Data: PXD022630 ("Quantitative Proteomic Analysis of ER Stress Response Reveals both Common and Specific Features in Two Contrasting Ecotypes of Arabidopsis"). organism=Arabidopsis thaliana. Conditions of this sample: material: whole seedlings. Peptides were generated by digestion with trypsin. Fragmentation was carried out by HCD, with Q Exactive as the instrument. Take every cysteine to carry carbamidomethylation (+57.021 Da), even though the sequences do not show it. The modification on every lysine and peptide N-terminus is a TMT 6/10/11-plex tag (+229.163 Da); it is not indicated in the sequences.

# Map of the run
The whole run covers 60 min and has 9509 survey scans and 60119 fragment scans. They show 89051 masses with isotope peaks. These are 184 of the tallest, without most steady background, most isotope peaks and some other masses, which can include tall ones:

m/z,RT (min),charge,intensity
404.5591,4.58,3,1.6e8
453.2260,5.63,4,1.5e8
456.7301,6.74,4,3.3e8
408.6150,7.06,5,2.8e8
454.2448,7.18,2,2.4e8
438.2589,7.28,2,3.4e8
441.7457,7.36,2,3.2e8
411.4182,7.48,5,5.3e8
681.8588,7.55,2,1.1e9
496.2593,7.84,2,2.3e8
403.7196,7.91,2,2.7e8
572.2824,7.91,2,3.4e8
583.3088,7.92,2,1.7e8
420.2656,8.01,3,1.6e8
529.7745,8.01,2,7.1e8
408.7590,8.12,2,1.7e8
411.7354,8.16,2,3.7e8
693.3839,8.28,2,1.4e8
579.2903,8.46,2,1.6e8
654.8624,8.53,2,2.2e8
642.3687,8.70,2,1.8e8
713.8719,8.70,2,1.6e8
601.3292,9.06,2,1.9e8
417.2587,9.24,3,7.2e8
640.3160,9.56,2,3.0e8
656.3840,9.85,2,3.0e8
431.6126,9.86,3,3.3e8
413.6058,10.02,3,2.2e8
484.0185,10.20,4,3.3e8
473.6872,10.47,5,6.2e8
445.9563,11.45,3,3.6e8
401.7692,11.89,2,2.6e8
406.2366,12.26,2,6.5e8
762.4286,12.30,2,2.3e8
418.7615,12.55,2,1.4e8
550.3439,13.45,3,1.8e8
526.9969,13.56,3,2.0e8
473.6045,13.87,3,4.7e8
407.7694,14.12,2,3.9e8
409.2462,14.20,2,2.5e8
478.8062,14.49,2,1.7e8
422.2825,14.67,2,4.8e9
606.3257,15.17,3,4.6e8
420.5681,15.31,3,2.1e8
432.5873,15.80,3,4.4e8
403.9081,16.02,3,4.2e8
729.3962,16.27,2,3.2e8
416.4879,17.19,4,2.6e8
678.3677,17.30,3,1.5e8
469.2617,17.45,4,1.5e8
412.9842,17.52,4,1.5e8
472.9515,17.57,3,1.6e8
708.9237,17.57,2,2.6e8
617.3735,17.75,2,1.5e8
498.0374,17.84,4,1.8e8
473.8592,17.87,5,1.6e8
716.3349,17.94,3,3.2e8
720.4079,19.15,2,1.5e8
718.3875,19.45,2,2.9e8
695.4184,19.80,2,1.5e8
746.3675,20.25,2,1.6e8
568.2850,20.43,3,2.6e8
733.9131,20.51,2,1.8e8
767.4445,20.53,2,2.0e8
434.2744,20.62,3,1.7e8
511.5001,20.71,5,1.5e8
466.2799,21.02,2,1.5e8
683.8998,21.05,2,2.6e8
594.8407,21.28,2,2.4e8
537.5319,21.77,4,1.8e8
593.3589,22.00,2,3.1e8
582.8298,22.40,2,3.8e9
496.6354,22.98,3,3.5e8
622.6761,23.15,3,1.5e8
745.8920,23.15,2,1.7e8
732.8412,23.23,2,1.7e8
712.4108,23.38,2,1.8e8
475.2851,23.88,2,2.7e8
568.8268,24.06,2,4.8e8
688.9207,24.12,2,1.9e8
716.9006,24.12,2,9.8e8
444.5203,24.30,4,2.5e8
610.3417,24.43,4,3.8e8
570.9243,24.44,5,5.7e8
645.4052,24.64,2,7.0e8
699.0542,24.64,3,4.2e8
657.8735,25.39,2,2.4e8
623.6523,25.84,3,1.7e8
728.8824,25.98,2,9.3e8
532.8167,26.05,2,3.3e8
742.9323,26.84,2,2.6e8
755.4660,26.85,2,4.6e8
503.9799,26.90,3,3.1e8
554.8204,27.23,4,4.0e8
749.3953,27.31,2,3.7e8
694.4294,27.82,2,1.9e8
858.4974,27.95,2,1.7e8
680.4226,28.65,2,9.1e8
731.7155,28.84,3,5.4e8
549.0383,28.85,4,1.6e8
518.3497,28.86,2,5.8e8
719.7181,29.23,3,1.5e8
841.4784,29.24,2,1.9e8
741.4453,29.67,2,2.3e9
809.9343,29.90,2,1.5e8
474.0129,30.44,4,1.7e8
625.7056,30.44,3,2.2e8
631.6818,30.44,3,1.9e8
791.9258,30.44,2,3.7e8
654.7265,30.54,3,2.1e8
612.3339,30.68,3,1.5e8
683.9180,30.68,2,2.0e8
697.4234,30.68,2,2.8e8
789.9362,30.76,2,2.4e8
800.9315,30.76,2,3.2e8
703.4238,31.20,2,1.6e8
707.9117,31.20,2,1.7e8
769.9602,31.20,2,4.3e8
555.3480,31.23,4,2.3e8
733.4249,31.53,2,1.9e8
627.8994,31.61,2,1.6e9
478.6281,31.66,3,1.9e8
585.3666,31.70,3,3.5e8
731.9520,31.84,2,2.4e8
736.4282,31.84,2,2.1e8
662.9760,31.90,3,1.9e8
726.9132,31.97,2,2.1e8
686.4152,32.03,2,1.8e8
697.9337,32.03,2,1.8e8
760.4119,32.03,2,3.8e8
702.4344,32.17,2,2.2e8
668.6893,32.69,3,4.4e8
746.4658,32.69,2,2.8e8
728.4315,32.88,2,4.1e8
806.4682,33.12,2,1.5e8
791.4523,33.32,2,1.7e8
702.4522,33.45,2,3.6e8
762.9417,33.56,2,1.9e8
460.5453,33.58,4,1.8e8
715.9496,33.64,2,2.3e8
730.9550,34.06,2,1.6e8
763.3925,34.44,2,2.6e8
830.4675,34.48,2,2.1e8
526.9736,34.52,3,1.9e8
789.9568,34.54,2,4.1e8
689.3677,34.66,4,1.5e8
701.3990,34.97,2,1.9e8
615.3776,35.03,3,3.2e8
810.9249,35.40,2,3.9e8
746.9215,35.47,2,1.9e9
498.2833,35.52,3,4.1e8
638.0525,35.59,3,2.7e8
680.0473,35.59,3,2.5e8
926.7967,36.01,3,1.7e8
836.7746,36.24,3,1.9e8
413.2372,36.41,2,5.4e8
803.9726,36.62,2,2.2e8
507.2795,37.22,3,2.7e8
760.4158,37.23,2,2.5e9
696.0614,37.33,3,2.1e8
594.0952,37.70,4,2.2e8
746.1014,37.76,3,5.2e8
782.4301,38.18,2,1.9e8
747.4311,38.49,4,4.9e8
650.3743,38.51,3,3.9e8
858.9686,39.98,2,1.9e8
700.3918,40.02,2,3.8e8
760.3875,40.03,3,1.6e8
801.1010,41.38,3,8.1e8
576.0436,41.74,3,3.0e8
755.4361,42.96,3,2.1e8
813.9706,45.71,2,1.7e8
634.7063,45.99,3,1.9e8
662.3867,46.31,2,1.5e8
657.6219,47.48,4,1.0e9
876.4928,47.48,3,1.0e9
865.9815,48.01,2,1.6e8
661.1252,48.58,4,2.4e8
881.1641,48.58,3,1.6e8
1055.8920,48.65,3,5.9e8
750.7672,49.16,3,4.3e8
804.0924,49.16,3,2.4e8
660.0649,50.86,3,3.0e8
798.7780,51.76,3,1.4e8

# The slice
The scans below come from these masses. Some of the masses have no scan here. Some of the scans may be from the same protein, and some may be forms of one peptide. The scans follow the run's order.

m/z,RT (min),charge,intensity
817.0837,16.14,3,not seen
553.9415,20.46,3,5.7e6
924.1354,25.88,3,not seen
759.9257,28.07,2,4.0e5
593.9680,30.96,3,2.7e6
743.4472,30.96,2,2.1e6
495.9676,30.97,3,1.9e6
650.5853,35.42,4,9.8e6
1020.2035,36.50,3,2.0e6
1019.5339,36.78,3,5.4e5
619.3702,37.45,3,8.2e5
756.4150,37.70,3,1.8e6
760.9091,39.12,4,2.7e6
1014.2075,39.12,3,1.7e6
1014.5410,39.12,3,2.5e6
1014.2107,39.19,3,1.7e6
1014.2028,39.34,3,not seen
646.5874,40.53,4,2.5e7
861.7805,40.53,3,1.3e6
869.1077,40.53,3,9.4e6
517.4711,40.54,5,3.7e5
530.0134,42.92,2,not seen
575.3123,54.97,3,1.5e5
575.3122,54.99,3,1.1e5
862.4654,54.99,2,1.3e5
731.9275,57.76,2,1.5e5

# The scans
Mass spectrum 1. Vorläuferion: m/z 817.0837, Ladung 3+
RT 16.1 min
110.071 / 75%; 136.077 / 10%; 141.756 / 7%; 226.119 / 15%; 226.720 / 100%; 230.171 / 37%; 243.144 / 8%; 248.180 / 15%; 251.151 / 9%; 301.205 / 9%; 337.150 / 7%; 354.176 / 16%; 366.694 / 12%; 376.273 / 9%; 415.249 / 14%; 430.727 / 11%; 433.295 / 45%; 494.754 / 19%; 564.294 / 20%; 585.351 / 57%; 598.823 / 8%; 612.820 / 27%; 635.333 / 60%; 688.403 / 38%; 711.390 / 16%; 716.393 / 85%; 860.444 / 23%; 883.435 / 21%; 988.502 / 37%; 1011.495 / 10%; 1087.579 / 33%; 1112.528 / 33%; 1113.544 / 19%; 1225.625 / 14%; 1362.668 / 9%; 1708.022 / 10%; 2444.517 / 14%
Labelled peaks:
m/z 376.273: y1
m/z 433.295: y2
m/z 711.390: y4
m/z 883.435: y6
m/z 1011.495: y7
m/z 1112.528: y8
m/z 1225.625: y9
m/z 1362.668: y10
m/z 564.294: b3
m/z 635.333: b4
m/z 860.444: b6
m/z 988.502: b7
m/z 1087.579: b8
m/z 612.820: b9++
m/z 226.119: PQ internal
m/z 251.151: HI internal
m/z 354.176: PQQ internal
m/z 110.071: immonium H
m/z 136.077: immonium Y
m/z 230.171: whole tag
m/z 1113.544: y8 isotope
Likeliest peptide: GYNAPQQVHITQGDYDGK (99%)
Source protein: Bifunctional purple acid phosphatase 26 (PAP26, Q949Y3)

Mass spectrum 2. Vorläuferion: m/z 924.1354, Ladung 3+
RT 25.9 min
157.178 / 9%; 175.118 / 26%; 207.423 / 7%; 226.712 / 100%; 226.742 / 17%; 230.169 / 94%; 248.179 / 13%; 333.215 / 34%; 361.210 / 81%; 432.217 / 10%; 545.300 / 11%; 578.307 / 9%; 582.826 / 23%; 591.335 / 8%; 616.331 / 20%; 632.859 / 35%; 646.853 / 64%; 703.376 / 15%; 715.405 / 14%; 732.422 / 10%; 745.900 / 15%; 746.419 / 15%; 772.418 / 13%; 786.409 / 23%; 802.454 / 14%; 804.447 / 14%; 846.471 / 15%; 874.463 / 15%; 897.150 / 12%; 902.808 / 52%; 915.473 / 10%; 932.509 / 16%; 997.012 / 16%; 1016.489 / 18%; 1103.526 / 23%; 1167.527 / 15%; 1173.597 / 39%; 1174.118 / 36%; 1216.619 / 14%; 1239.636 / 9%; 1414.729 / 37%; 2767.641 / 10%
Labelled peaks: none made
Likeliest peptide: no peptide assigned

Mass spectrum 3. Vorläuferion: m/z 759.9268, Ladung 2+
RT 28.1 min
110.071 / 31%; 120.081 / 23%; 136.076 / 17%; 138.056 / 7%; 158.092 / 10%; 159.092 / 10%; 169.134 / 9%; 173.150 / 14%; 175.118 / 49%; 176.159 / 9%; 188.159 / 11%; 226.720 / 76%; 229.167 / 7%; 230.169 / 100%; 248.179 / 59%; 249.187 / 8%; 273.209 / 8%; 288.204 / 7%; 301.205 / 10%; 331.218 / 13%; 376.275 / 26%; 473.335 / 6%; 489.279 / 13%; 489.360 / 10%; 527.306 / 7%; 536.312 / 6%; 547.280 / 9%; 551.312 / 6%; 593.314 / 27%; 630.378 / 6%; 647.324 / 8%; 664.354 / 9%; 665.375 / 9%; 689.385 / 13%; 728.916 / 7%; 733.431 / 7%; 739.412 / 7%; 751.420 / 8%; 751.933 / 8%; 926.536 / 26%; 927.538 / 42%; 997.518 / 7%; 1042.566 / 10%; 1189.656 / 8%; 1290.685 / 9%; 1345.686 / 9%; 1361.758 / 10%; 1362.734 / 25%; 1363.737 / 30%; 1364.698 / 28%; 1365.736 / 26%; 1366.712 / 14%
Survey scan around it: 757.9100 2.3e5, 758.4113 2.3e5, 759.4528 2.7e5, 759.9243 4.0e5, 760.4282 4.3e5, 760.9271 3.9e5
Labelled peaks: none made
Likeliest peptide: unassigned

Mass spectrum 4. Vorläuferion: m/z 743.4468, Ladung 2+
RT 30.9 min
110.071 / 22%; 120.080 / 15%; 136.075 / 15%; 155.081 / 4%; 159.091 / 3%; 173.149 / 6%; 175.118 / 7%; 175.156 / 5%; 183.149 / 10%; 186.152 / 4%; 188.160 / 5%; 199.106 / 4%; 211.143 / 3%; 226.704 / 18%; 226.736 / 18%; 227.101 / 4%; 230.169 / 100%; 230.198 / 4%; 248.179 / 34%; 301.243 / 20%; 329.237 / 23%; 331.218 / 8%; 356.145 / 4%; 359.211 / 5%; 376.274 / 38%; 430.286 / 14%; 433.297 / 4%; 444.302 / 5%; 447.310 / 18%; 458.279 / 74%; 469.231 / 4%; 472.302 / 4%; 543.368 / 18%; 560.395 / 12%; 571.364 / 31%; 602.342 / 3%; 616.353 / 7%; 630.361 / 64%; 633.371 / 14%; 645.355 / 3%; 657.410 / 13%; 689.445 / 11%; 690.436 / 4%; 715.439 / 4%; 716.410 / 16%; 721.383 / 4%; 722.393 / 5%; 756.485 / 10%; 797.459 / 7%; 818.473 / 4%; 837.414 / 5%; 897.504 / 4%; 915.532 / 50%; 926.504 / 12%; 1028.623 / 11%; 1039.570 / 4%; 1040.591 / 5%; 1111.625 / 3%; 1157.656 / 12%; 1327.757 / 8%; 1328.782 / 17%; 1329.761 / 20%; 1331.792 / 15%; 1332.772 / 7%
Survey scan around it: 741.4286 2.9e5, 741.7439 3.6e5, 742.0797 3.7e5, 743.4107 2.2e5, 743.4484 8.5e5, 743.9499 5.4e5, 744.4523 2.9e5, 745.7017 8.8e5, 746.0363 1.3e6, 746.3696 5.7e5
Labelled peaks:
m/z 376.274: y1
m/z 447.310: y2
m/z 560.395: y3
m/z 689.445: y4
m/z 818.473: y5
m/z 915.532: y6
m/z 1028.623: y7
m/z 1157.656: y8
m/z 329.237: b1
m/z 458.279: b2
m/z 571.364: b3
m/z 797.459: b5
m/z 926.504: b6
m/z 301.243: a1
m/z 430.286: a2
m/z 543.368: a3
m/z 356.145: PEE internal
m/z 469.231: ELPE internal
m/z 230.169: whole tag
Likeliest peptide: VELPEELAK (99%)
Source protein: TraB family protein (AXX17_At1g04680, A0A178W1Q7)

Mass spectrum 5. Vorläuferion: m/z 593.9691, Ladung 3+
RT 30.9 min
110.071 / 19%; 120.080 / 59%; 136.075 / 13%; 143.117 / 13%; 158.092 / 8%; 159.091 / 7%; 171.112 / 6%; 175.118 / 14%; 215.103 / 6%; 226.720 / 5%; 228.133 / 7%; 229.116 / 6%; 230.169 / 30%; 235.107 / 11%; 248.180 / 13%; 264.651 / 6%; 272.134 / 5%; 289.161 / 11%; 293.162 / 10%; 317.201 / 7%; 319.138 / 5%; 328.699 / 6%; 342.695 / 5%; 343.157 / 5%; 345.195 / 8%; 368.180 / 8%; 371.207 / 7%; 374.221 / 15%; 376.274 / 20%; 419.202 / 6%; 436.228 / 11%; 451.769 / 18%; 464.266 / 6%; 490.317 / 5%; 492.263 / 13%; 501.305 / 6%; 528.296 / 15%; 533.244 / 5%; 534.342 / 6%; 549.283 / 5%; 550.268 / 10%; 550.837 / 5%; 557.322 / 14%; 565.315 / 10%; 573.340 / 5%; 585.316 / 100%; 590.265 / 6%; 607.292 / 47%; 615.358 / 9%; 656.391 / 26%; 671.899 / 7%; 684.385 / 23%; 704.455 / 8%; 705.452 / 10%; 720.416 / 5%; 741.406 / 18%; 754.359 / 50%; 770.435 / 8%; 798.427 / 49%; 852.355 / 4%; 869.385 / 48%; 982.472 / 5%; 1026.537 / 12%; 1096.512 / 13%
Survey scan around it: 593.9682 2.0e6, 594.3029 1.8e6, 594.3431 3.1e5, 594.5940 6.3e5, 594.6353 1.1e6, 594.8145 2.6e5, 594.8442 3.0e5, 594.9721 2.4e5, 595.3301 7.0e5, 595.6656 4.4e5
Labelled peaks:
m/z 175.118: y1
m/z 289.161: y3
m/z 436.228: y4
m/z 550.268: y5
m/z 607.292: y6
m/z 754.359: y7
m/z 869.385: y8
m/z 982.472: y9
m/z 1096.512: y11
m/z 317.201: b1
m/z 374.221: b2
m/z 528.296: b4
m/z 585.316: b5
m/z 684.385: b6
m/z 741.406: b7
m/z 798.427: b8
m/z 1026.537: b10
m/z 158.092: y1-NH3
m/z 272.134: y3-NH3
m/z 419.202: y4-NH3
m/z 533.244: y5-NH3
m/z 590.265: y6-NH3
m/z 852.355: y8-NH3
m/z 557.322: a5
m/z 656.391: a6
m/z 770.435: a8
m/z 143.117: GL-CO internal
m/z 171.112: GL internal
m/z 228.133: GGL internal
m/z 229.116: LD internal
m/z 319.138: FGN internal
m/z 343.157: GGLD internal
m/z 120.080: immonium F
m/z 230.169: whole tag
Likeliest peptide: SGPGGVGGLDFGNFGGR (99%)
Source protein: At3g15680 (At3g15680, Q9LW11)

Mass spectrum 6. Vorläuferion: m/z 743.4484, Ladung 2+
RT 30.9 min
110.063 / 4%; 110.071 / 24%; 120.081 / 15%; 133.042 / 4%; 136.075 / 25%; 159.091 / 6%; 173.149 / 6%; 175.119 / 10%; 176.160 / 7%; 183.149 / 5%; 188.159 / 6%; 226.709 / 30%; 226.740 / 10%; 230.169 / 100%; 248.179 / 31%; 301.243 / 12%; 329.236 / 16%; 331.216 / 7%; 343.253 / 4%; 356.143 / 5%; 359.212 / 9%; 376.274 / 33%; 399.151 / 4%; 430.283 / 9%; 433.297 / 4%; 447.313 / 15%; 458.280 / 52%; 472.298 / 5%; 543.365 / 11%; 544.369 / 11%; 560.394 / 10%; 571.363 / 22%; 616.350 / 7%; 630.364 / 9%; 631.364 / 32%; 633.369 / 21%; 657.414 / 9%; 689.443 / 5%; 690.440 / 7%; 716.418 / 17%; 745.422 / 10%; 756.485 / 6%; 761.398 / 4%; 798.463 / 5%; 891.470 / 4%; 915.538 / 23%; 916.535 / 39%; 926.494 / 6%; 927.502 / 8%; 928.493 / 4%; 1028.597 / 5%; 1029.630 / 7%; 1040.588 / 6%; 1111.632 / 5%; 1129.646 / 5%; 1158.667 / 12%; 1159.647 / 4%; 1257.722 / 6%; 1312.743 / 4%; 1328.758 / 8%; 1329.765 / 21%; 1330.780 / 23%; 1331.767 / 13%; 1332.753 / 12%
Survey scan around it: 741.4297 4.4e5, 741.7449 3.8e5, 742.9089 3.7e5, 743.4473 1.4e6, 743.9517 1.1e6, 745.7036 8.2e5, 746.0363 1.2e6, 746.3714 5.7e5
The same precursor as scan 4 and at about the same time. Shared peaks include scan 4's b2, b3, b6, y1, y2, y3, y4 and y6.
Labelled peaks:
m/z 376.274: y1
m/z 447.313: y2
m/z 560.394: y3
m/z 689.443: y4
m/z 915.538: y6
m/z 1028.597: y7
m/z 329.236: b1
m/z 458.280: b2
m/z 571.363: b3
m/z 926.494: b6
m/z 301.243: a1
m/z 430.283: a2
m/z 543.365: a3
m/z 356.143: PEE internal
m/z 230.169: whole tag
Likeliest peptide: VELPEELAK (99%)
Source protein: TraB family protein (AXX17_At1g04680, A0A178W1Q7)

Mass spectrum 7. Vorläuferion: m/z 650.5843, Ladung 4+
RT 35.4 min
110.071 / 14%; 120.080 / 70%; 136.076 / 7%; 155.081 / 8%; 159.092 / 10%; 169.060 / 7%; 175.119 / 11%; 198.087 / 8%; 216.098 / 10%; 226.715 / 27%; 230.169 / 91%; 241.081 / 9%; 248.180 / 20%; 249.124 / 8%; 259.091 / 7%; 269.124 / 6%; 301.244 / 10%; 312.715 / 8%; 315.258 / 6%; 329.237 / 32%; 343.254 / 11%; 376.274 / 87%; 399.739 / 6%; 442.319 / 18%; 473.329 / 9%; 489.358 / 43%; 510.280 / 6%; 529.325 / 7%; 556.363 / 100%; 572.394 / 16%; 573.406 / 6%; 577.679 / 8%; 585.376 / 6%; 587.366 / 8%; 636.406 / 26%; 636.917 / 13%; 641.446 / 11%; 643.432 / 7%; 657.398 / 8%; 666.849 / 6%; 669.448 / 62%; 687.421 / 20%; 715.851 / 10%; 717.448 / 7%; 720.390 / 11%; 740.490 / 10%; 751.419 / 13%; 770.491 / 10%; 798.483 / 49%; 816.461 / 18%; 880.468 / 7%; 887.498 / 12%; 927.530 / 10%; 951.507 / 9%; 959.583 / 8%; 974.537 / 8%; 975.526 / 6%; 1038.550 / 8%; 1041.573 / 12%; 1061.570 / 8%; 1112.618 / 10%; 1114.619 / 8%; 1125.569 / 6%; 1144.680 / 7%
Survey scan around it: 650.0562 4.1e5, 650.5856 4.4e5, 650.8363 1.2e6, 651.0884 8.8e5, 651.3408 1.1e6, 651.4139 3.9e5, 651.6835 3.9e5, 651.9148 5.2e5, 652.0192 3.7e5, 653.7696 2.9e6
Labelled peaks:
m/z 376.274: y1
m/z 489.358: y2
m/z 636.406: y3
m/z 751.419: y4
m/z 880.468: y5
m/z 951.507: y6
m/z 1038.550: y7
m/z 1125.569: y8
m/z 329.237: b1
m/z 442.319: b2
m/z 556.363: b3
m/z 669.448: b4
m/z 798.483: b5
m/z 927.530: b6
m/z 1041.573: b8
m/z 1112.618: b9
m/z 572.394: y3-CH4SO
m/z 687.421: y4-CH4SO
m/z 816.461: y5-CH4SO
m/z 887.498: y6-CH4SO
m/z 974.537: y7-CH4SO
m/z 1061.570: y8-CH4SO
m/z 301.244: a1
m/z 641.446: a4
m/z 770.491: a5
m/z 198.087: TN-H2O internal
m/z 216.098: TN internal
m/z 241.081: EE-H2O internal
m/z 249.124: FT internal
m/z 259.091: EE internal
m/z 120.080: immonium F
m/z 230.169: whole tag
m/z 573.406: y3-CH4SO isotope
m/z 975.526: y7-CH4SO isotope
Likeliest peptide: VLNLEEGGAFTNSSAEDM(ox)LK (99%)
Source protein: Peroxiredoxin-2E, chloroplastic (PRXIIE, Q949U7)

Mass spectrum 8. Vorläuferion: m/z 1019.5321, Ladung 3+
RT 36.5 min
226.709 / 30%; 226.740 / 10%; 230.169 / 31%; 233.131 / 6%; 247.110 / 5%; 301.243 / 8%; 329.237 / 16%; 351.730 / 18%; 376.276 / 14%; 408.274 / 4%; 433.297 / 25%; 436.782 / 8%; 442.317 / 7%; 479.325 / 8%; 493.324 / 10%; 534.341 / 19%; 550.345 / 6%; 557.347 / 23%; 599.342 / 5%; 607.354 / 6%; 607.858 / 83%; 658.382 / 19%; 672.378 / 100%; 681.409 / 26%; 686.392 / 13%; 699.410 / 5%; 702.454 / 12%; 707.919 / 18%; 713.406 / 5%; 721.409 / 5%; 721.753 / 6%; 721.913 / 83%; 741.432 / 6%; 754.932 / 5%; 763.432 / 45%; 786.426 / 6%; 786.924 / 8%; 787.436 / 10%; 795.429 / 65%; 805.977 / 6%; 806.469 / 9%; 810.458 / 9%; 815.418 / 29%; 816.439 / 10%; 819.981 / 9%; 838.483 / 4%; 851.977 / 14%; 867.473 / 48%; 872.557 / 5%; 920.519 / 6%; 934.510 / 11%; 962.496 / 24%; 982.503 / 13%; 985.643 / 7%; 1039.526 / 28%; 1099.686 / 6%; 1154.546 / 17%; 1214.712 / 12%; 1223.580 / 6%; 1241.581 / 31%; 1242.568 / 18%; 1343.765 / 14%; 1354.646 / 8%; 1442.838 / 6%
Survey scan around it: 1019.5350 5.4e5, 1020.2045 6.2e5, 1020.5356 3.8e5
Labelled peaks:
m/z 376.276: y1
m/z 433.297: y2
m/z 534.341: y3
m/z 681.409: y4
m/z 810.458: y5
m/z 867.473: y6
m/z 982.503: y7
m/z 1039.526: y8
m/z 1154.546: y9
m/z 1241.581: y10
m/z 1354.646: y11
m/z 702.454: b2
m/z 351.730: b2++
m/z 408.274: b3++
m/z 872.557: b4
m/z 436.782: b4++
m/z 985.643: b5
m/z 493.324: b5++
m/z 1099.686: b6
m/z 550.345: b6++
m/z 1214.712: b7
m/z 607.858: b7++
m/z 1343.765: b8
m/z 672.378: b8++
m/z 1442.838: b9
m/z 721.913: b9++
m/z 795.429: b10++
m/z 851.977: b11++
m/z 1223.580: y10-H2O
m/z 599.342: b7-NH3++
m/z 713.406: b9-NH3++
m/z 786.426: b10-H2O++
m/z 786.924: b10-NH3++
m/z 247.110: VM(ox) internal
m/z 230.169: whole tag
m/z 787.436: b10-NH3++ isotope
m/z 1242.568: y10 isotope
Likeliest peptide: KDLGINDEVM(ox)LLSDGN(deam)GEFTGK (99%)
Source protein: Peroxiredoxin-2E, chloroplastic (PRXIIE, Q949U7)

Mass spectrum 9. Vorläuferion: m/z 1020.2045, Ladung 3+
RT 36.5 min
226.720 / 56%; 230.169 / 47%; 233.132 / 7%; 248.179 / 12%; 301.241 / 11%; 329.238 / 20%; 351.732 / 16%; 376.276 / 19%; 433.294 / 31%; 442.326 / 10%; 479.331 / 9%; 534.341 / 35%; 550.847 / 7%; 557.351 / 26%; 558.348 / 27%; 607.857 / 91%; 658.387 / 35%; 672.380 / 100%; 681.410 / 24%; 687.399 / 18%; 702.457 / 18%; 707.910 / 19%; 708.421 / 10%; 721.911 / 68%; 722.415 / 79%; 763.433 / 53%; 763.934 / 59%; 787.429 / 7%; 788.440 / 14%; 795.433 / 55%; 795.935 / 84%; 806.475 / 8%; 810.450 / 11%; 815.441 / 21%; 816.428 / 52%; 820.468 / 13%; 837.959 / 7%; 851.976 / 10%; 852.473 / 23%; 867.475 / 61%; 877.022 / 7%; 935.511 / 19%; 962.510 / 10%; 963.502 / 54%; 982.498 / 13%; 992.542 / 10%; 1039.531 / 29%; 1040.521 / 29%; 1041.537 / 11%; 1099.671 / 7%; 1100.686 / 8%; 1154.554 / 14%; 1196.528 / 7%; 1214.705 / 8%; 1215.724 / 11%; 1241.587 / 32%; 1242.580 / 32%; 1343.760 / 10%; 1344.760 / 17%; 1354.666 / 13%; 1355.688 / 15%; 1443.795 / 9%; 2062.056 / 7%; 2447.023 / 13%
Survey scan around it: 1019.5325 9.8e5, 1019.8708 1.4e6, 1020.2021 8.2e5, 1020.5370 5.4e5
Labelled peaks:
m/z 376.276: y1
m/z 433.294: y2
m/z 534.341: y3
m/z 681.410: y4
m/z 810.450: y5
m/z 867.475: y6
m/z 982.498: y7
m/z 1039.531: y8
m/z 1154.554: y9
m/z 1241.587: y10
m/z 1354.666: y11
m/z 702.457: b2
m/z 351.732: b2++
m/z 1099.671: b6
m/z 1214.705: b7
m/z 607.857: b7++
m/z 1343.760: b8
m/z 672.380: b8++
m/z 721.911: b9++
m/z 795.433: b10++
m/z 851.976: b11++
m/z 230.169: whole tag
m/z 722.415: b9++ isotope
m/z 795.935: b10++ isotope
m/z 852.473: b11++ isotope
m/z 1040.521: y8 isotope
m/z 1041.537: y8 2nd isotope
m/z 1100.686: b6 isotope
m/z 1215.724: b7 isotope
m/z 1242.580: y10 isotope
m/z 1344.760: b8 isotope
m/z 1355.688: y11 isotope
Likeliest peptide: KDLGINDEVM(ox)LLSDGN(deam)GEFTGK with an M+2 precursor (90%)
Source protein: Peroxiredoxin-2E, chloroplastic (PRXIIE, Q949U7)

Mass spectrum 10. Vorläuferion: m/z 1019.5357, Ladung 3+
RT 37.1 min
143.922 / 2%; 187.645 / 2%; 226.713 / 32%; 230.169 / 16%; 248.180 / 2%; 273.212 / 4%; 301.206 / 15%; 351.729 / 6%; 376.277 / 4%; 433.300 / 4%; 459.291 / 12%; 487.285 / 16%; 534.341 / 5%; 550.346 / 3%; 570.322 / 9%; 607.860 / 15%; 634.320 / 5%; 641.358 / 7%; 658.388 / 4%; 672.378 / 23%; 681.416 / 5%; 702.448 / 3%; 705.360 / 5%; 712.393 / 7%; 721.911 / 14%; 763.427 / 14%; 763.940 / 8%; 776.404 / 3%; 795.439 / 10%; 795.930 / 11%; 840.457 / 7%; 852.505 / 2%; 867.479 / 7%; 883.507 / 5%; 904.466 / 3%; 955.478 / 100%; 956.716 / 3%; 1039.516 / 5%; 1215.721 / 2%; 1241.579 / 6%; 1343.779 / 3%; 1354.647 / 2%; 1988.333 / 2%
Same precursor as scan 8. Recurring here: scan 8's y1, y2, y3, y4, y6, y8, y10 and y11.
Labelled peaks:
m/z 376.277: y1
m/z 433.300: y2
m/z 534.341: y3
m/z 681.416: y4
m/z 867.479: y6
m/z 1039.516: y8
m/z 1241.579: y10
m/z 1354.647: y11
m/z 702.448: b2
m/z 351.729: b2++
m/z 550.346: b6++
m/z 607.860: b7++
m/z 1343.779: b8
m/z 672.378: b8++
m/z 721.911: b9++
m/z 795.439: b10++
m/z 230.169: whole tag
m/z 795.930: b10++ isotope
Likeliest peptide: KDLGINDEVM(ox)LLSDGN(deam)GEFTGK (95%)
Source protein: Peroxiredoxin-2E, chloroplastic (PRXIIE, Q949U7)

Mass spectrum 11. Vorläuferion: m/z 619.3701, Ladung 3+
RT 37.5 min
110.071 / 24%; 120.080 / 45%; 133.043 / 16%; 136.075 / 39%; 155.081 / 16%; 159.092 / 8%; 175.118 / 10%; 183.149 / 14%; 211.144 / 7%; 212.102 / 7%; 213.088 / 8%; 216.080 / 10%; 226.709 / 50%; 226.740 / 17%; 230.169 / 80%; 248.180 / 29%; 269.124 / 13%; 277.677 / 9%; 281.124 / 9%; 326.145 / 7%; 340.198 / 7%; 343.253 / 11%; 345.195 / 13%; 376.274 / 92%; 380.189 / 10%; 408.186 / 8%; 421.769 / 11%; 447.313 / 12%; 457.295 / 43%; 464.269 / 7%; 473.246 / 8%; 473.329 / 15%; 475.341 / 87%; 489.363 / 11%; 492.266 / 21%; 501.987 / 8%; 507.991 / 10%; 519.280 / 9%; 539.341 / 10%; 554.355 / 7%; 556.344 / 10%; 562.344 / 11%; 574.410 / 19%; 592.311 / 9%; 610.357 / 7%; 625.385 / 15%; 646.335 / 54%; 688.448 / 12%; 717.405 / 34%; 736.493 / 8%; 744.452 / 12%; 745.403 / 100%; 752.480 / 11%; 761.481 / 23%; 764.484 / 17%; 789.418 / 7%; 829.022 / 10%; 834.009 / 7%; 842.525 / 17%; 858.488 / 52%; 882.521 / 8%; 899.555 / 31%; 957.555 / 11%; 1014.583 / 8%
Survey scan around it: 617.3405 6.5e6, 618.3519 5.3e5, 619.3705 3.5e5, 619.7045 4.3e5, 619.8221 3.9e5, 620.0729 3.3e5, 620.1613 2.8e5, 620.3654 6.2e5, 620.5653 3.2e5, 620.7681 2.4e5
Labelled peaks:
m/z 376.274: y1
m/z 475.341: y2
m/z 574.410: y3
m/z 688.448: y4
m/z 842.525: y6
m/z 421.769: y6++
m/z 345.195: b1
m/z 492.266: b2
m/z 646.335: b4
m/z 745.403: b5
m/z 858.488: b6
m/z 957.555: b7
m/z 1014.583: b8
m/z 882.521: y7-NH3
m/z 464.269: a2
m/z 717.405: a5
m/z 155.081: PG internal
m/z 212.102: GPG internal
m/z 269.124: PGN internal
m/z 326.145: GPGN internal
m/z 120.080: immonium F
m/z 230.169: whole tag
Likeliest peptide: DFPGVIVGPGNVVK (99%)
Source protein: DNA (cytosine-5)-methyltransferase CMT3 (CMT3, Q94F88)

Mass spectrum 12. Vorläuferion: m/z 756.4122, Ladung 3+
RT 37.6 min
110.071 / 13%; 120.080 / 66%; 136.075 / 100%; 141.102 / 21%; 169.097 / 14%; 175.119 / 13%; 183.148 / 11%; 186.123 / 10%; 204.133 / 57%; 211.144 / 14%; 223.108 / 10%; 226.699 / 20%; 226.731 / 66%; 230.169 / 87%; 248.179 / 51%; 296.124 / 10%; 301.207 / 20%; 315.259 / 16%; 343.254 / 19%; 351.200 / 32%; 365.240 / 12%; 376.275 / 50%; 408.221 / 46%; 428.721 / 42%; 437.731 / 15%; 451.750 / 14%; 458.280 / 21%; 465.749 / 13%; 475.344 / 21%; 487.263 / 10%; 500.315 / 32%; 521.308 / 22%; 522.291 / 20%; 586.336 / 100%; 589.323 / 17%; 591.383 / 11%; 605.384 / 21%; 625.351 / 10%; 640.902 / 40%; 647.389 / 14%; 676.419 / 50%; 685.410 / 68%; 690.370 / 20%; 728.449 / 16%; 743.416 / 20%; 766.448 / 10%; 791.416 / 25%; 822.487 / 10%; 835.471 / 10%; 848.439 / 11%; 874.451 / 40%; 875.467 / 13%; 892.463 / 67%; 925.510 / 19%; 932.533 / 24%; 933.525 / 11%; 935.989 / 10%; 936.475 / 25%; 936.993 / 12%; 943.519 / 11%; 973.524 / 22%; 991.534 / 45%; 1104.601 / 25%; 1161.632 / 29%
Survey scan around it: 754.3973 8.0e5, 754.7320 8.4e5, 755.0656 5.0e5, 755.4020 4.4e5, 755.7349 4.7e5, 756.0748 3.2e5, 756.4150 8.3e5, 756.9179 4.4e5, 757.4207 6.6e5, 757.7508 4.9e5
Labelled peaks:
m/z 376.275: y1
m/z 475.344: y2
m/z 647.389: y4
m/z 835.471: y6
m/z 932.533: y7
m/z 343.254: b1
m/z 743.416: b5
m/z 943.519: b7
m/z 925.510: b7-H2O
m/z 315.259: a1
m/z 136.075: immonium Y
m/z 230.169: whole tag
m/z 933.525: y7 isotope
Likeliest peptide: LPDSTLSYLDPSTGDVK with an M+1 precursor (90%)
Source protein: Peroxiredoxin-2E, chloroplastic (PRXIIE, Q949U7)

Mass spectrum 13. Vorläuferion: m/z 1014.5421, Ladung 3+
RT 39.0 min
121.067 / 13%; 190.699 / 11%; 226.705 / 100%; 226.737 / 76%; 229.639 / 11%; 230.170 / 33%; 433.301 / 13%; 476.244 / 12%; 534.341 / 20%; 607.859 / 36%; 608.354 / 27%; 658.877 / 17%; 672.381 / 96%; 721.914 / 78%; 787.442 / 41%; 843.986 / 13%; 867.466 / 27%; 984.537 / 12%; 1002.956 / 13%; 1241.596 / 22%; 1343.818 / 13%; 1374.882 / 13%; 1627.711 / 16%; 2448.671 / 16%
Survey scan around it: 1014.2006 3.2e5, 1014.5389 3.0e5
Labelled peaks:
m/z 433.301: y2
m/z 534.341: y3
m/z 867.466: y6
m/z 1241.596: y10
m/z 607.859: b7++
m/z 672.381: b8++
m/z 721.914: b9++
m/z 787.442: b10++
m/z 843.986: b11++
m/z 230.170: whole tag
m/z 608.354: b7++ isotope
Likeliest peptide: KDLGINDEVMLLSDGN(deam)GEFTGK with an M+1 precursor (85%)
Source protein: Peroxiredoxin-2E, chloroplastic (PRXIIE, Q949U7)

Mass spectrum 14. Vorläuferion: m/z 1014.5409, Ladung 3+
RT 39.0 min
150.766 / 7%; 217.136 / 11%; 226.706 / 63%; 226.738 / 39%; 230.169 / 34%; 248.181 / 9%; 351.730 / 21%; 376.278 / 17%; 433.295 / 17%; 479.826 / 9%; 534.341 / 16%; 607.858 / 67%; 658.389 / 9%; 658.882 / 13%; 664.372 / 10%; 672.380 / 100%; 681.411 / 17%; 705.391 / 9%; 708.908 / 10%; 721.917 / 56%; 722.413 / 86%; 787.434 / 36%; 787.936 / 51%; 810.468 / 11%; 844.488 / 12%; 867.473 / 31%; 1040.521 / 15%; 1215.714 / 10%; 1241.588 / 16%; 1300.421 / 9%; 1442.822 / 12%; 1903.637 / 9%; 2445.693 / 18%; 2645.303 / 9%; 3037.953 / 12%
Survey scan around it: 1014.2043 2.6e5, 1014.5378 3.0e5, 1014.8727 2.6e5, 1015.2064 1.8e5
Labelled peaks:
m/z 376.278: y1
m/z 433.295: y2
m/z 534.341: y3
m/z 681.411: y4
m/z 867.473: y6
m/z 1241.588: y10
m/z 351.730: b2++
m/z 607.858: b7++
m/z 672.380: b8++
m/z 1442.822: b9
m/z 721.917: b9++
m/z 787.434: b10++
m/z 230.169: whole tag
m/z 722.413: b9++ isotope
m/z 787.936: b10++ isotope
Likeliest peptide: KDLGINDEVMLLSDGN(deam)GEFTGK with an M+1 precursor (90%)
Source protein: Peroxiredoxin-2E, chloroplastic (PRXIIE, Q949U7)

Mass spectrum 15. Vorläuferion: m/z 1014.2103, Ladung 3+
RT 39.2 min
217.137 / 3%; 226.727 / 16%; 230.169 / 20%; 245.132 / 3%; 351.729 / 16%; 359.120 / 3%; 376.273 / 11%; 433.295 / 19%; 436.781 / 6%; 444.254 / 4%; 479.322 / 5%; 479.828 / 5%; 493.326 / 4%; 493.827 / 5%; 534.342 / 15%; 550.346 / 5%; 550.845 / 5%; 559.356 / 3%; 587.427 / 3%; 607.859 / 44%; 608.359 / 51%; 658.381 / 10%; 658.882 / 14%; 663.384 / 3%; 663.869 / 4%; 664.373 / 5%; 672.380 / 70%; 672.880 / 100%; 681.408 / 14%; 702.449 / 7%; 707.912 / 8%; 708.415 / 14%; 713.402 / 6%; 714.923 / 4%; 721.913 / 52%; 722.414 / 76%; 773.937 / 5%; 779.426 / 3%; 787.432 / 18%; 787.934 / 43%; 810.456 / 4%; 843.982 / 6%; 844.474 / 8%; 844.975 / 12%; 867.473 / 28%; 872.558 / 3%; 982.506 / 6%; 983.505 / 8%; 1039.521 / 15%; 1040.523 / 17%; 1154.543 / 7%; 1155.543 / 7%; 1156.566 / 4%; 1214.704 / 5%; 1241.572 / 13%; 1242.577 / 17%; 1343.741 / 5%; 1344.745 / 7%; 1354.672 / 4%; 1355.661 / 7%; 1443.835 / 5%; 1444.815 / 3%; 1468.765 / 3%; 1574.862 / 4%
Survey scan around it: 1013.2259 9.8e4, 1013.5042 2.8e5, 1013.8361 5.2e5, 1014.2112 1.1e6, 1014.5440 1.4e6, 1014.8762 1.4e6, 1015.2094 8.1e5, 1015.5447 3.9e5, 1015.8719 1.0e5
Compared with scan 8, the neutral mass is about 15.97 Da lighter. Shared peaks include that scan's y4, y5, y6, y7, y8, y9, y10 and y11. Shifted by that mass, divided by the ion's charge: that scan's b10++ to 787.432, b11++ to 843.982.
Labelled peaks:
m/z 376.273: y1
m/z 433.295: y2
m/z 534.342: y3
m/z 681.408: y4
m/z 810.456: y5
m/z 867.473: y6
m/z 982.506: y7
m/z 1039.521: y8
m/z 1154.543: y9
m/z 1241.572: y10
m/z 1354.672: y11
m/z 587.427: b1
m/z 702.449: b2
m/z 351.729: b2++
m/z 872.558: b4
m/z 436.781: b4++
m/z 493.326: b5++
m/z 550.346: b6++
m/z 1214.704: b7
m/z 607.859: b7++
m/z 1343.741: b8
m/z 672.380: b8++
m/z 721.913: b9++
m/z 787.432: b10++
m/z 843.982: b11++
m/z 663.869: b8-NH3++
m/z 713.402: b9-NH3++
m/z 217.137: ML-CO internal
m/z 245.132: ML internal
m/z 359.120: NDE internal
m/z 230.169: whole tag
m/z 550.845: b6++ isotope
m/z 608.359: b7++ isotope
m/z 664.373: b8-NH3++ isotope
m/z 672.880: b8++ isotope
m/z 722.414: b9++ isotope
m/z 844.474: b11++ isotope
m/z 844.975: b11++ 2nd isotope
m/z 1040.523: y8 isotope
m/z 1155.543: y9 isotope
m/z 1242.577: y10 isotope
m/z 1344.745: b8 isotope
m/z 1355.661: y11 isotope
Likeliest peptide: KDLGINDEVMLLSDGN(deam)GEFTGK (90%)
Source protein: Peroxiredoxin-2E, chloroplastic (PRXIIE, Q949U7)

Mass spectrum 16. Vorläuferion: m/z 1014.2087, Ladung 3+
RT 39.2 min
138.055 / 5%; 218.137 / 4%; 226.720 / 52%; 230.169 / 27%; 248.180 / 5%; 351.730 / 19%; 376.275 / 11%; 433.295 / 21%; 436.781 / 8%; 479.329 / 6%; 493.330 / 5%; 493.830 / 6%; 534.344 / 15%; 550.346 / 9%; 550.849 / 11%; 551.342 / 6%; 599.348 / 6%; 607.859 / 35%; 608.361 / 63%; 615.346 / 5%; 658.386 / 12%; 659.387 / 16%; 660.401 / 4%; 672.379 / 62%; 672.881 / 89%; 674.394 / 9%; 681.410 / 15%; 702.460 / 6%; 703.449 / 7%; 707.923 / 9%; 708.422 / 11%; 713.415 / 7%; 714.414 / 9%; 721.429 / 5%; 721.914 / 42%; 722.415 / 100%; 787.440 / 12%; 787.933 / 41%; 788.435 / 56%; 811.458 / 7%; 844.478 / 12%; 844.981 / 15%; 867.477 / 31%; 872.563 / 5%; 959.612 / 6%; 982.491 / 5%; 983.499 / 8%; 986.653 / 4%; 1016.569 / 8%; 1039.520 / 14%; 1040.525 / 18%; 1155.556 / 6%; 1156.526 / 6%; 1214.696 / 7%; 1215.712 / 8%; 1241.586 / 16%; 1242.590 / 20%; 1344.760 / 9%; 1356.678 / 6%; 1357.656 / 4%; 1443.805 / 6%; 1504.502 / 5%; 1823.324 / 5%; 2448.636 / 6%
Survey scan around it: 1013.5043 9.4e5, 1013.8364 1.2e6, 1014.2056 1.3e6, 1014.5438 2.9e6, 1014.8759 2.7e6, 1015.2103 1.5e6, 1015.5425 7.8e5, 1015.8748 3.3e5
The same precursor as scan 15 and at about the same time. Shared peaks include scan 15's y1, y2, y3, y4, y6, y7, y8 and y10.
Labelled peaks:
m/z 376.275: y1
m/z 433.295: y2
m/z 534.344: y3
m/z 681.410: y4
m/z 867.477: y6
m/z 982.491: y7
m/z 1039.520: y8
m/z 1241.586: y10
m/z 702.460: b2
m/z 351.730: b2++
m/z 872.563: b4
m/z 436.781: b4++
m/z 493.330: b5++
m/z 550.346: b6++
m/z 1214.696: b7
m/z 607.859: b7++
m/z 672.379: b8++
m/z 721.914: b9++
m/z 787.440: b10++
m/z 599.348: b7-NH3++
m/z 230.169: whole tag
m/z 493.830: b5++ isotope
m/z 550.849: b6++ isotope
m/z 551.342: b6++ 2nd isotope
m/z 672.881: b8++ isotope
m/z 1040.525: y8 isotope
m/z 1215.712: b7 isotope
m/z 1242.590: y10 isotope
Likeliest peptide: KDLGINDEVMLLSDGN(deam)GEFTGK (95%)
Source protein: Peroxiredoxin-2E, chloroplastic (PRXIIE, Q949U7)

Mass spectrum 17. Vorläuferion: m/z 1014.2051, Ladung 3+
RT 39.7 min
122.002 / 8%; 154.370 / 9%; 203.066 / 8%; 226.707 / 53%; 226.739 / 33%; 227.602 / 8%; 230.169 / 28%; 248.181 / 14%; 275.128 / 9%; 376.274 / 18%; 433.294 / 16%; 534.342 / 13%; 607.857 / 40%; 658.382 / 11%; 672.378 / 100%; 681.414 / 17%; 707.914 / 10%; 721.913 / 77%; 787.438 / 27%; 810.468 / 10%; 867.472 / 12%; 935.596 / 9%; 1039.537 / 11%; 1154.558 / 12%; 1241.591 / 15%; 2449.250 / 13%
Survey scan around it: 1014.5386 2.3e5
The same precursor as scan 16. Recurring here: that scan's b10++, y1, y2, y3, y4, y6, y8 and y10.
Labelled peaks:
m/z 376.274: y1
m/z 433.294: y2
m/z 534.342: y3
m/z 681.414: y4
m/z 867.472: y6
m/z 1039.537: y8
m/z 1154.558: y9
m/z 1241.591: y10
m/z 607.857: b7++
m/z 672.378: b8++
m/z 721.913: b9++
m/z 787.438: b10++
m/z 203.066: SD internal
m/z 230.169: whole tag
Likeliest peptide: KDLGINDEVMLLSDGN(deam)GEFTGK (98%)
Source protein: Peroxiredoxin-2E, chloroplastic (PRXIIE, Q949U7)

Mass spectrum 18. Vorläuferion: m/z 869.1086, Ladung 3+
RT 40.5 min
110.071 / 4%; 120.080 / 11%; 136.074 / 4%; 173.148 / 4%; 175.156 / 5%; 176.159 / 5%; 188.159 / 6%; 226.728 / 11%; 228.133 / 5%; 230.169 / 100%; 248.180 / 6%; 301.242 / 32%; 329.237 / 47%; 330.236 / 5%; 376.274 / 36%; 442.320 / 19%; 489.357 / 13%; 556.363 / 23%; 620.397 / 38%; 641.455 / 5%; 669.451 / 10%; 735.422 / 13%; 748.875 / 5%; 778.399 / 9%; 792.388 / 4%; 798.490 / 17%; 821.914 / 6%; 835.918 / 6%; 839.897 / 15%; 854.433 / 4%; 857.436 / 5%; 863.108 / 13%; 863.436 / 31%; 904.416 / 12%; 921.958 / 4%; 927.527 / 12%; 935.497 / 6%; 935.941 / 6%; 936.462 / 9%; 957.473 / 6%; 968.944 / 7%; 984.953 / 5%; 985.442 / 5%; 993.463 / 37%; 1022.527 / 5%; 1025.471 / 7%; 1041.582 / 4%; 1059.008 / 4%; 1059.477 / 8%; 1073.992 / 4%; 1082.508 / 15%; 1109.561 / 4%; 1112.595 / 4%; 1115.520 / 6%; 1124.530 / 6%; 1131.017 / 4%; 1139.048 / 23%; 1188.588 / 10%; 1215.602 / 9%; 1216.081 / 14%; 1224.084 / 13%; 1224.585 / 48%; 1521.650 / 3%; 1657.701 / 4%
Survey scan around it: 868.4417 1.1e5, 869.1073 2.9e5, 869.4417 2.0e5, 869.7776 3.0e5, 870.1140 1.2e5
Labelled peaks: none made
Likeliest peptide: not identified

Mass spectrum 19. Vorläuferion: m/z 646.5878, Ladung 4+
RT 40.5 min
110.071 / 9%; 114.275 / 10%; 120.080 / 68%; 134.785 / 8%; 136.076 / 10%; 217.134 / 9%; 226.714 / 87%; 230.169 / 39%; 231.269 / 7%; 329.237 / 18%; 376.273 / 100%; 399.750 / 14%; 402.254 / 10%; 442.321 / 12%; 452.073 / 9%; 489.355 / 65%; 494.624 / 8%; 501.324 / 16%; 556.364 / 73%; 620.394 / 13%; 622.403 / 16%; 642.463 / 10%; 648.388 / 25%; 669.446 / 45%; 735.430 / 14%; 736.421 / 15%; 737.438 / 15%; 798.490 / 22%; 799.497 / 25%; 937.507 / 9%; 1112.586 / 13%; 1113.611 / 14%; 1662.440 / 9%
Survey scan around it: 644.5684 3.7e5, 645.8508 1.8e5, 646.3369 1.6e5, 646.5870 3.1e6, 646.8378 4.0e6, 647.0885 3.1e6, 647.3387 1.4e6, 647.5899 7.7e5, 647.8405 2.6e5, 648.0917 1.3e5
Against scan 7, this peptide measures about 15.99 Da lighter. The peaks in common include that scan's b1, b2, b3, b4, b5, y1 and y2. Shifted by that mass: that scan's y4 to 735.430.
Labelled peaks:
m/z 376.273: y1
m/z 489.355: y2
m/z 620.394: y3
m/z 735.430: y4
m/z 329.237: b1
m/z 442.321: b2
m/z 556.364: b3
m/z 669.446: b4
m/z 798.490: b5
m/z 120.080: immonium F
m/z 230.169: whole tag
Likeliest peptide: VLNLEEGGAFTNSSAEDMLK (99%)
Source protein: Peroxiredoxin-2E, chloroplastic (PRXIIE, Q949U7)

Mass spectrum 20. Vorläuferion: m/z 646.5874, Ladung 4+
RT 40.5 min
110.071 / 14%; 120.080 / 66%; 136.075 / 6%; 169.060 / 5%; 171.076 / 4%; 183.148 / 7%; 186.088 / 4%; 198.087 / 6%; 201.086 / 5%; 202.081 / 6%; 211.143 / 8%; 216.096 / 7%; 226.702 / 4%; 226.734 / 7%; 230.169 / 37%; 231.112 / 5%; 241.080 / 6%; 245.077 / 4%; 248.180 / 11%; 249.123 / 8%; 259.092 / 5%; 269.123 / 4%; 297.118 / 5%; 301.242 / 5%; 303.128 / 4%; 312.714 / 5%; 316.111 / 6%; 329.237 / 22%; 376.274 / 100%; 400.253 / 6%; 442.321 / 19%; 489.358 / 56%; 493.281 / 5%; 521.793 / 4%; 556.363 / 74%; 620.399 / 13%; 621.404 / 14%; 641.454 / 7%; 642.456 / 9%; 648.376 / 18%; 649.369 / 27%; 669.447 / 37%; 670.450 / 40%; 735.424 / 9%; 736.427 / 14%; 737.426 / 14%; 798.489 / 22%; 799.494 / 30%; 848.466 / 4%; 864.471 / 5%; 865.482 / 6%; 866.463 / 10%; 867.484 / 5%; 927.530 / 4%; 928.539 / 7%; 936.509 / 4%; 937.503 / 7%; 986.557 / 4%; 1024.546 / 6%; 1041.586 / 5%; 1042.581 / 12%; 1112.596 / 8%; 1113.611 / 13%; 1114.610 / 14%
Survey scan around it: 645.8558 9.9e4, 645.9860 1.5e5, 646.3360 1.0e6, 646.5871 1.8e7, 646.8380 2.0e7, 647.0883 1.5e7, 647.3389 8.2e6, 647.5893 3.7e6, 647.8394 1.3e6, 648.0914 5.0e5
Same precursor as scan 19 and at about the same time. The peaks in common include that scan's b2, b3, b4, b5, y1, y2, y3 and y4.
Labelled peaks:
m/z 376.274: y1
m/z 489.358: y2
m/z 620.399: y3
m/z 735.424: y4
m/z 864.471: y5
m/z 329.237: b1
m/z 442.321: b2
m/z 556.363: b3
m/z 669.447: b4
m/z 798.489: b5
m/z 927.530: b6
m/z 1024.546: b8-NH3
m/z 301.242: a1
m/z 641.454: a4
m/z 186.088: GGA internal
m/z 198.087: TN-H2O internal
m/z 201.086: AE internal
m/z 202.081: NS internal
m/z 216.096: TN internal
m/z 231.112: FT-H2O internal
m/z 241.080: EE-H2O internal
m/z 245.077: ED internal
m/z 249.123: FT internal
m/z 259.092: EE internal
m/z 303.128: TNS internal
m/z 316.111: EEG internal
m/z 120.080: immonium F
m/z 230.169: whole tag
Likeliest peptide: VLNLEEGGAFTNSSAEDMLK (99%)
Source protein: Peroxiredoxin-2E, chloroplastic (PRXIIE, Q949U7)

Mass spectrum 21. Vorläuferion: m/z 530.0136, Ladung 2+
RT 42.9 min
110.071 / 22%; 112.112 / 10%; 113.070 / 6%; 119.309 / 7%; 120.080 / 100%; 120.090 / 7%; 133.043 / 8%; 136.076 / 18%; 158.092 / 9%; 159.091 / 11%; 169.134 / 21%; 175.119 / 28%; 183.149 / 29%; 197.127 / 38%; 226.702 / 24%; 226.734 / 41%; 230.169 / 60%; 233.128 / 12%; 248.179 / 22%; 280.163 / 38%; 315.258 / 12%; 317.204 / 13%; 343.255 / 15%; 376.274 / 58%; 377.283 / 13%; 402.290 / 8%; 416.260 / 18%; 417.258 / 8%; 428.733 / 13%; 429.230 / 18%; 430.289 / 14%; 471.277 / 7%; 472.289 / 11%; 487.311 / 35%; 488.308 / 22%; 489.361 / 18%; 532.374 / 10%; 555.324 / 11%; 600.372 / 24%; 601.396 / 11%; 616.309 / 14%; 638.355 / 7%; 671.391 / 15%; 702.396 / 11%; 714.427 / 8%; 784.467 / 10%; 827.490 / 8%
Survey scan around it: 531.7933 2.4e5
Labelled peaks: none made
Likeliest peptide: no peptide assigned

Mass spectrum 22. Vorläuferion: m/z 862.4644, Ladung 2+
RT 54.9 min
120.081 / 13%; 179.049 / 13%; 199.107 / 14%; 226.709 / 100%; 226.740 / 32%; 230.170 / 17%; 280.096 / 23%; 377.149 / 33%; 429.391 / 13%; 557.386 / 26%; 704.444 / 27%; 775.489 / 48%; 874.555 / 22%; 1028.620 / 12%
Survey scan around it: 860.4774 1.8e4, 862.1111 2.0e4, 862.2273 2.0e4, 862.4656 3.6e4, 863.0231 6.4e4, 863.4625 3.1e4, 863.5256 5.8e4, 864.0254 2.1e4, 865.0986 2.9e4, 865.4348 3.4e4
Labelled peaks:
m/z 179.049: y1
m/z 280.096: y2
m/z 377.149: y3
m/z 557.386: b3
m/z 704.444: b4
m/z 775.489: b5
m/z 874.555: b6
m/z 1028.620: b8
m/z 199.107: TP internal
m/z 120.081: immonium F
m/z 230.170: whole tag
Likeliest peptide: TILFAVPGAFTPTC (99%)
Source protein: Peroxiredoxin-2E, chloroplastic (PRXIIE, Q949U7)

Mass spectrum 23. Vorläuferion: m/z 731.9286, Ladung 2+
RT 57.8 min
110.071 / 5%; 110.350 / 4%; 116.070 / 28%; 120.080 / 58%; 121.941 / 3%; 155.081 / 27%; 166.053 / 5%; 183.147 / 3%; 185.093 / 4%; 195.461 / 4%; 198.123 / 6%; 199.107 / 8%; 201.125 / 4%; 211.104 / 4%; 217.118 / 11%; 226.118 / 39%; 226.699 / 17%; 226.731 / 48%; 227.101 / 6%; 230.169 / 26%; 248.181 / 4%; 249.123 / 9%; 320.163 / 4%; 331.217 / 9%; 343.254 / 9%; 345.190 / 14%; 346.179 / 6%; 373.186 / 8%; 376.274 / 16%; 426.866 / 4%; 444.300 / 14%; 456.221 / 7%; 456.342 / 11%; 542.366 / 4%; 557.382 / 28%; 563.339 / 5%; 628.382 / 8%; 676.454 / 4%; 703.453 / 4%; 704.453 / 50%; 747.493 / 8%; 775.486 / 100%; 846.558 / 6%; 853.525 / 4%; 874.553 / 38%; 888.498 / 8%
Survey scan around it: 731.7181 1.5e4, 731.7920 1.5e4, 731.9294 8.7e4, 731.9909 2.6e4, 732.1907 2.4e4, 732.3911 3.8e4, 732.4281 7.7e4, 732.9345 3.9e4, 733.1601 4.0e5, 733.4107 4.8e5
Compared with scan 22, this peptide measures about 261.07 Da lighter. The peaks in common include scan 22's b3, b4, b5 and b6.
Labelled peaks:
m/z 116.070: y1
m/z 217.118: y2
m/z 331.217: b1
m/z 444.300: b2
m/z 557.382: b3
m/z 704.453: b4
m/z 775.486: b5
m/z 874.553: b6
m/z 199.107: y2-H2O
m/z 346.179: y3-H2O
m/z 676.454: a4
m/z 747.493: a5
m/z 846.558: a6
m/z 155.081: PG internal
m/z 226.118: PGA internal
m/z 249.123: FT internal
m/z 320.163: AFT internal
m/z 373.186: PGAF internal
m/z 120.080: immonium F
m/z 230.169: whole tag
Likeliest peptide: TILFAVPGAFTP (99%)
Source protein: Peroxiredoxin-2E, chloroplastic (PRXIIE, Q949U7)

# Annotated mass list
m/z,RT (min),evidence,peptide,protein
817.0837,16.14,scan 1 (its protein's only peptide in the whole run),GYNAPQQVHITQGDYDGK,PAP26 (rests on one peptide)
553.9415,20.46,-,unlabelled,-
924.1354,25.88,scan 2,unlabelled,-
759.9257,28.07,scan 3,unlabelled,-
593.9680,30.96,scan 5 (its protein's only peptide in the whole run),SGPGGVGGLDFGNFGGR,At3g15680 (Q9LW11) (rests on one peptide)
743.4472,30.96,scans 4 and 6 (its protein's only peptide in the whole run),VELPEELAK,TraB family protein (A0A178W1Q7) (rests on one peptide)
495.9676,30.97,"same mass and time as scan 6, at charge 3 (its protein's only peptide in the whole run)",VELPEELAK,TraB family protein (A0A178W1Q7) (rests on one peptide)
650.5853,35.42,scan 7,VLNLEEGGAFTNSSAEDM(ox)LK,PRXIIE
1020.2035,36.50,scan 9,KDLGINDEVM(ox)LLSDGN(deam)GEFTGK with an M+2 precursor,PRXIIE
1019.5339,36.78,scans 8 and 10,KDLGINDEVM(ox)LLSDGN(deam)GEFTGK,PRXIIE
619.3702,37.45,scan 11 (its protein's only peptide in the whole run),DFPGVIVGPGNVVK,CMT3 (rests on one peptide)
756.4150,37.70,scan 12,LPDSTLSYLDPSTGDVK with an M+1 precursor,PRXIIE
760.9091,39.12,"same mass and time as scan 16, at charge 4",KDLGINDEVMLLSDGN(deam)GEFTGK,PRXIIE
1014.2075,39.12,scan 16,KDLGINDEVMLLSDGN(deam)GEFTGK,PRXIIE
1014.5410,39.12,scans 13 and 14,KDLGINDEVMLLSDGN(deam)GEFTGK with an M+1 precursor,PRXIIE
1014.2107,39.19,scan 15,KDLGINDEVMLLSDGN(deam)GEFTGK,PRXIIE
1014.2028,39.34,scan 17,KDLGINDEVMLLSDGN(deam)GEFTGK,PRXIIE
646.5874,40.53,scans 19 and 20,VLNLEEGGAFTNSSAEDMLK,PRXIIE
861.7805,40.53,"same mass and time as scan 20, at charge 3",VLNLEEGGAFTNSSAEDMLK,PRXIIE
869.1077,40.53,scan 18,unlabelled,-
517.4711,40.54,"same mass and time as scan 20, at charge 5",VLNLEEGGAFTNSSAEDMLK,PRXIIE
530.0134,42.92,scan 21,unlabelled,-
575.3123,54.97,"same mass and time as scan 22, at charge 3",TILFAVPGAFTPTC,PRXIIE
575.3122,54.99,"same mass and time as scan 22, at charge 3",TILFAVPGAFTPTC,PRXIIE
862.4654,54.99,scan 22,TILFAVPGAFTPTC,PRXIIE
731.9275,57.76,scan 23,TILFAVPGAFTP,PRXIIE

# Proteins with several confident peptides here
- Scans 7, 8, 9, 10, 12, 13, 14, 15, 16, 17, 19, 20, 22 and 23: 5 peptides of Peroxiredoxin-2E, chloroplastic (PRXIIE, Q949U7). These scans cover residues 79-95, 108-121, 160-181 and 213-232 of its 234 residues.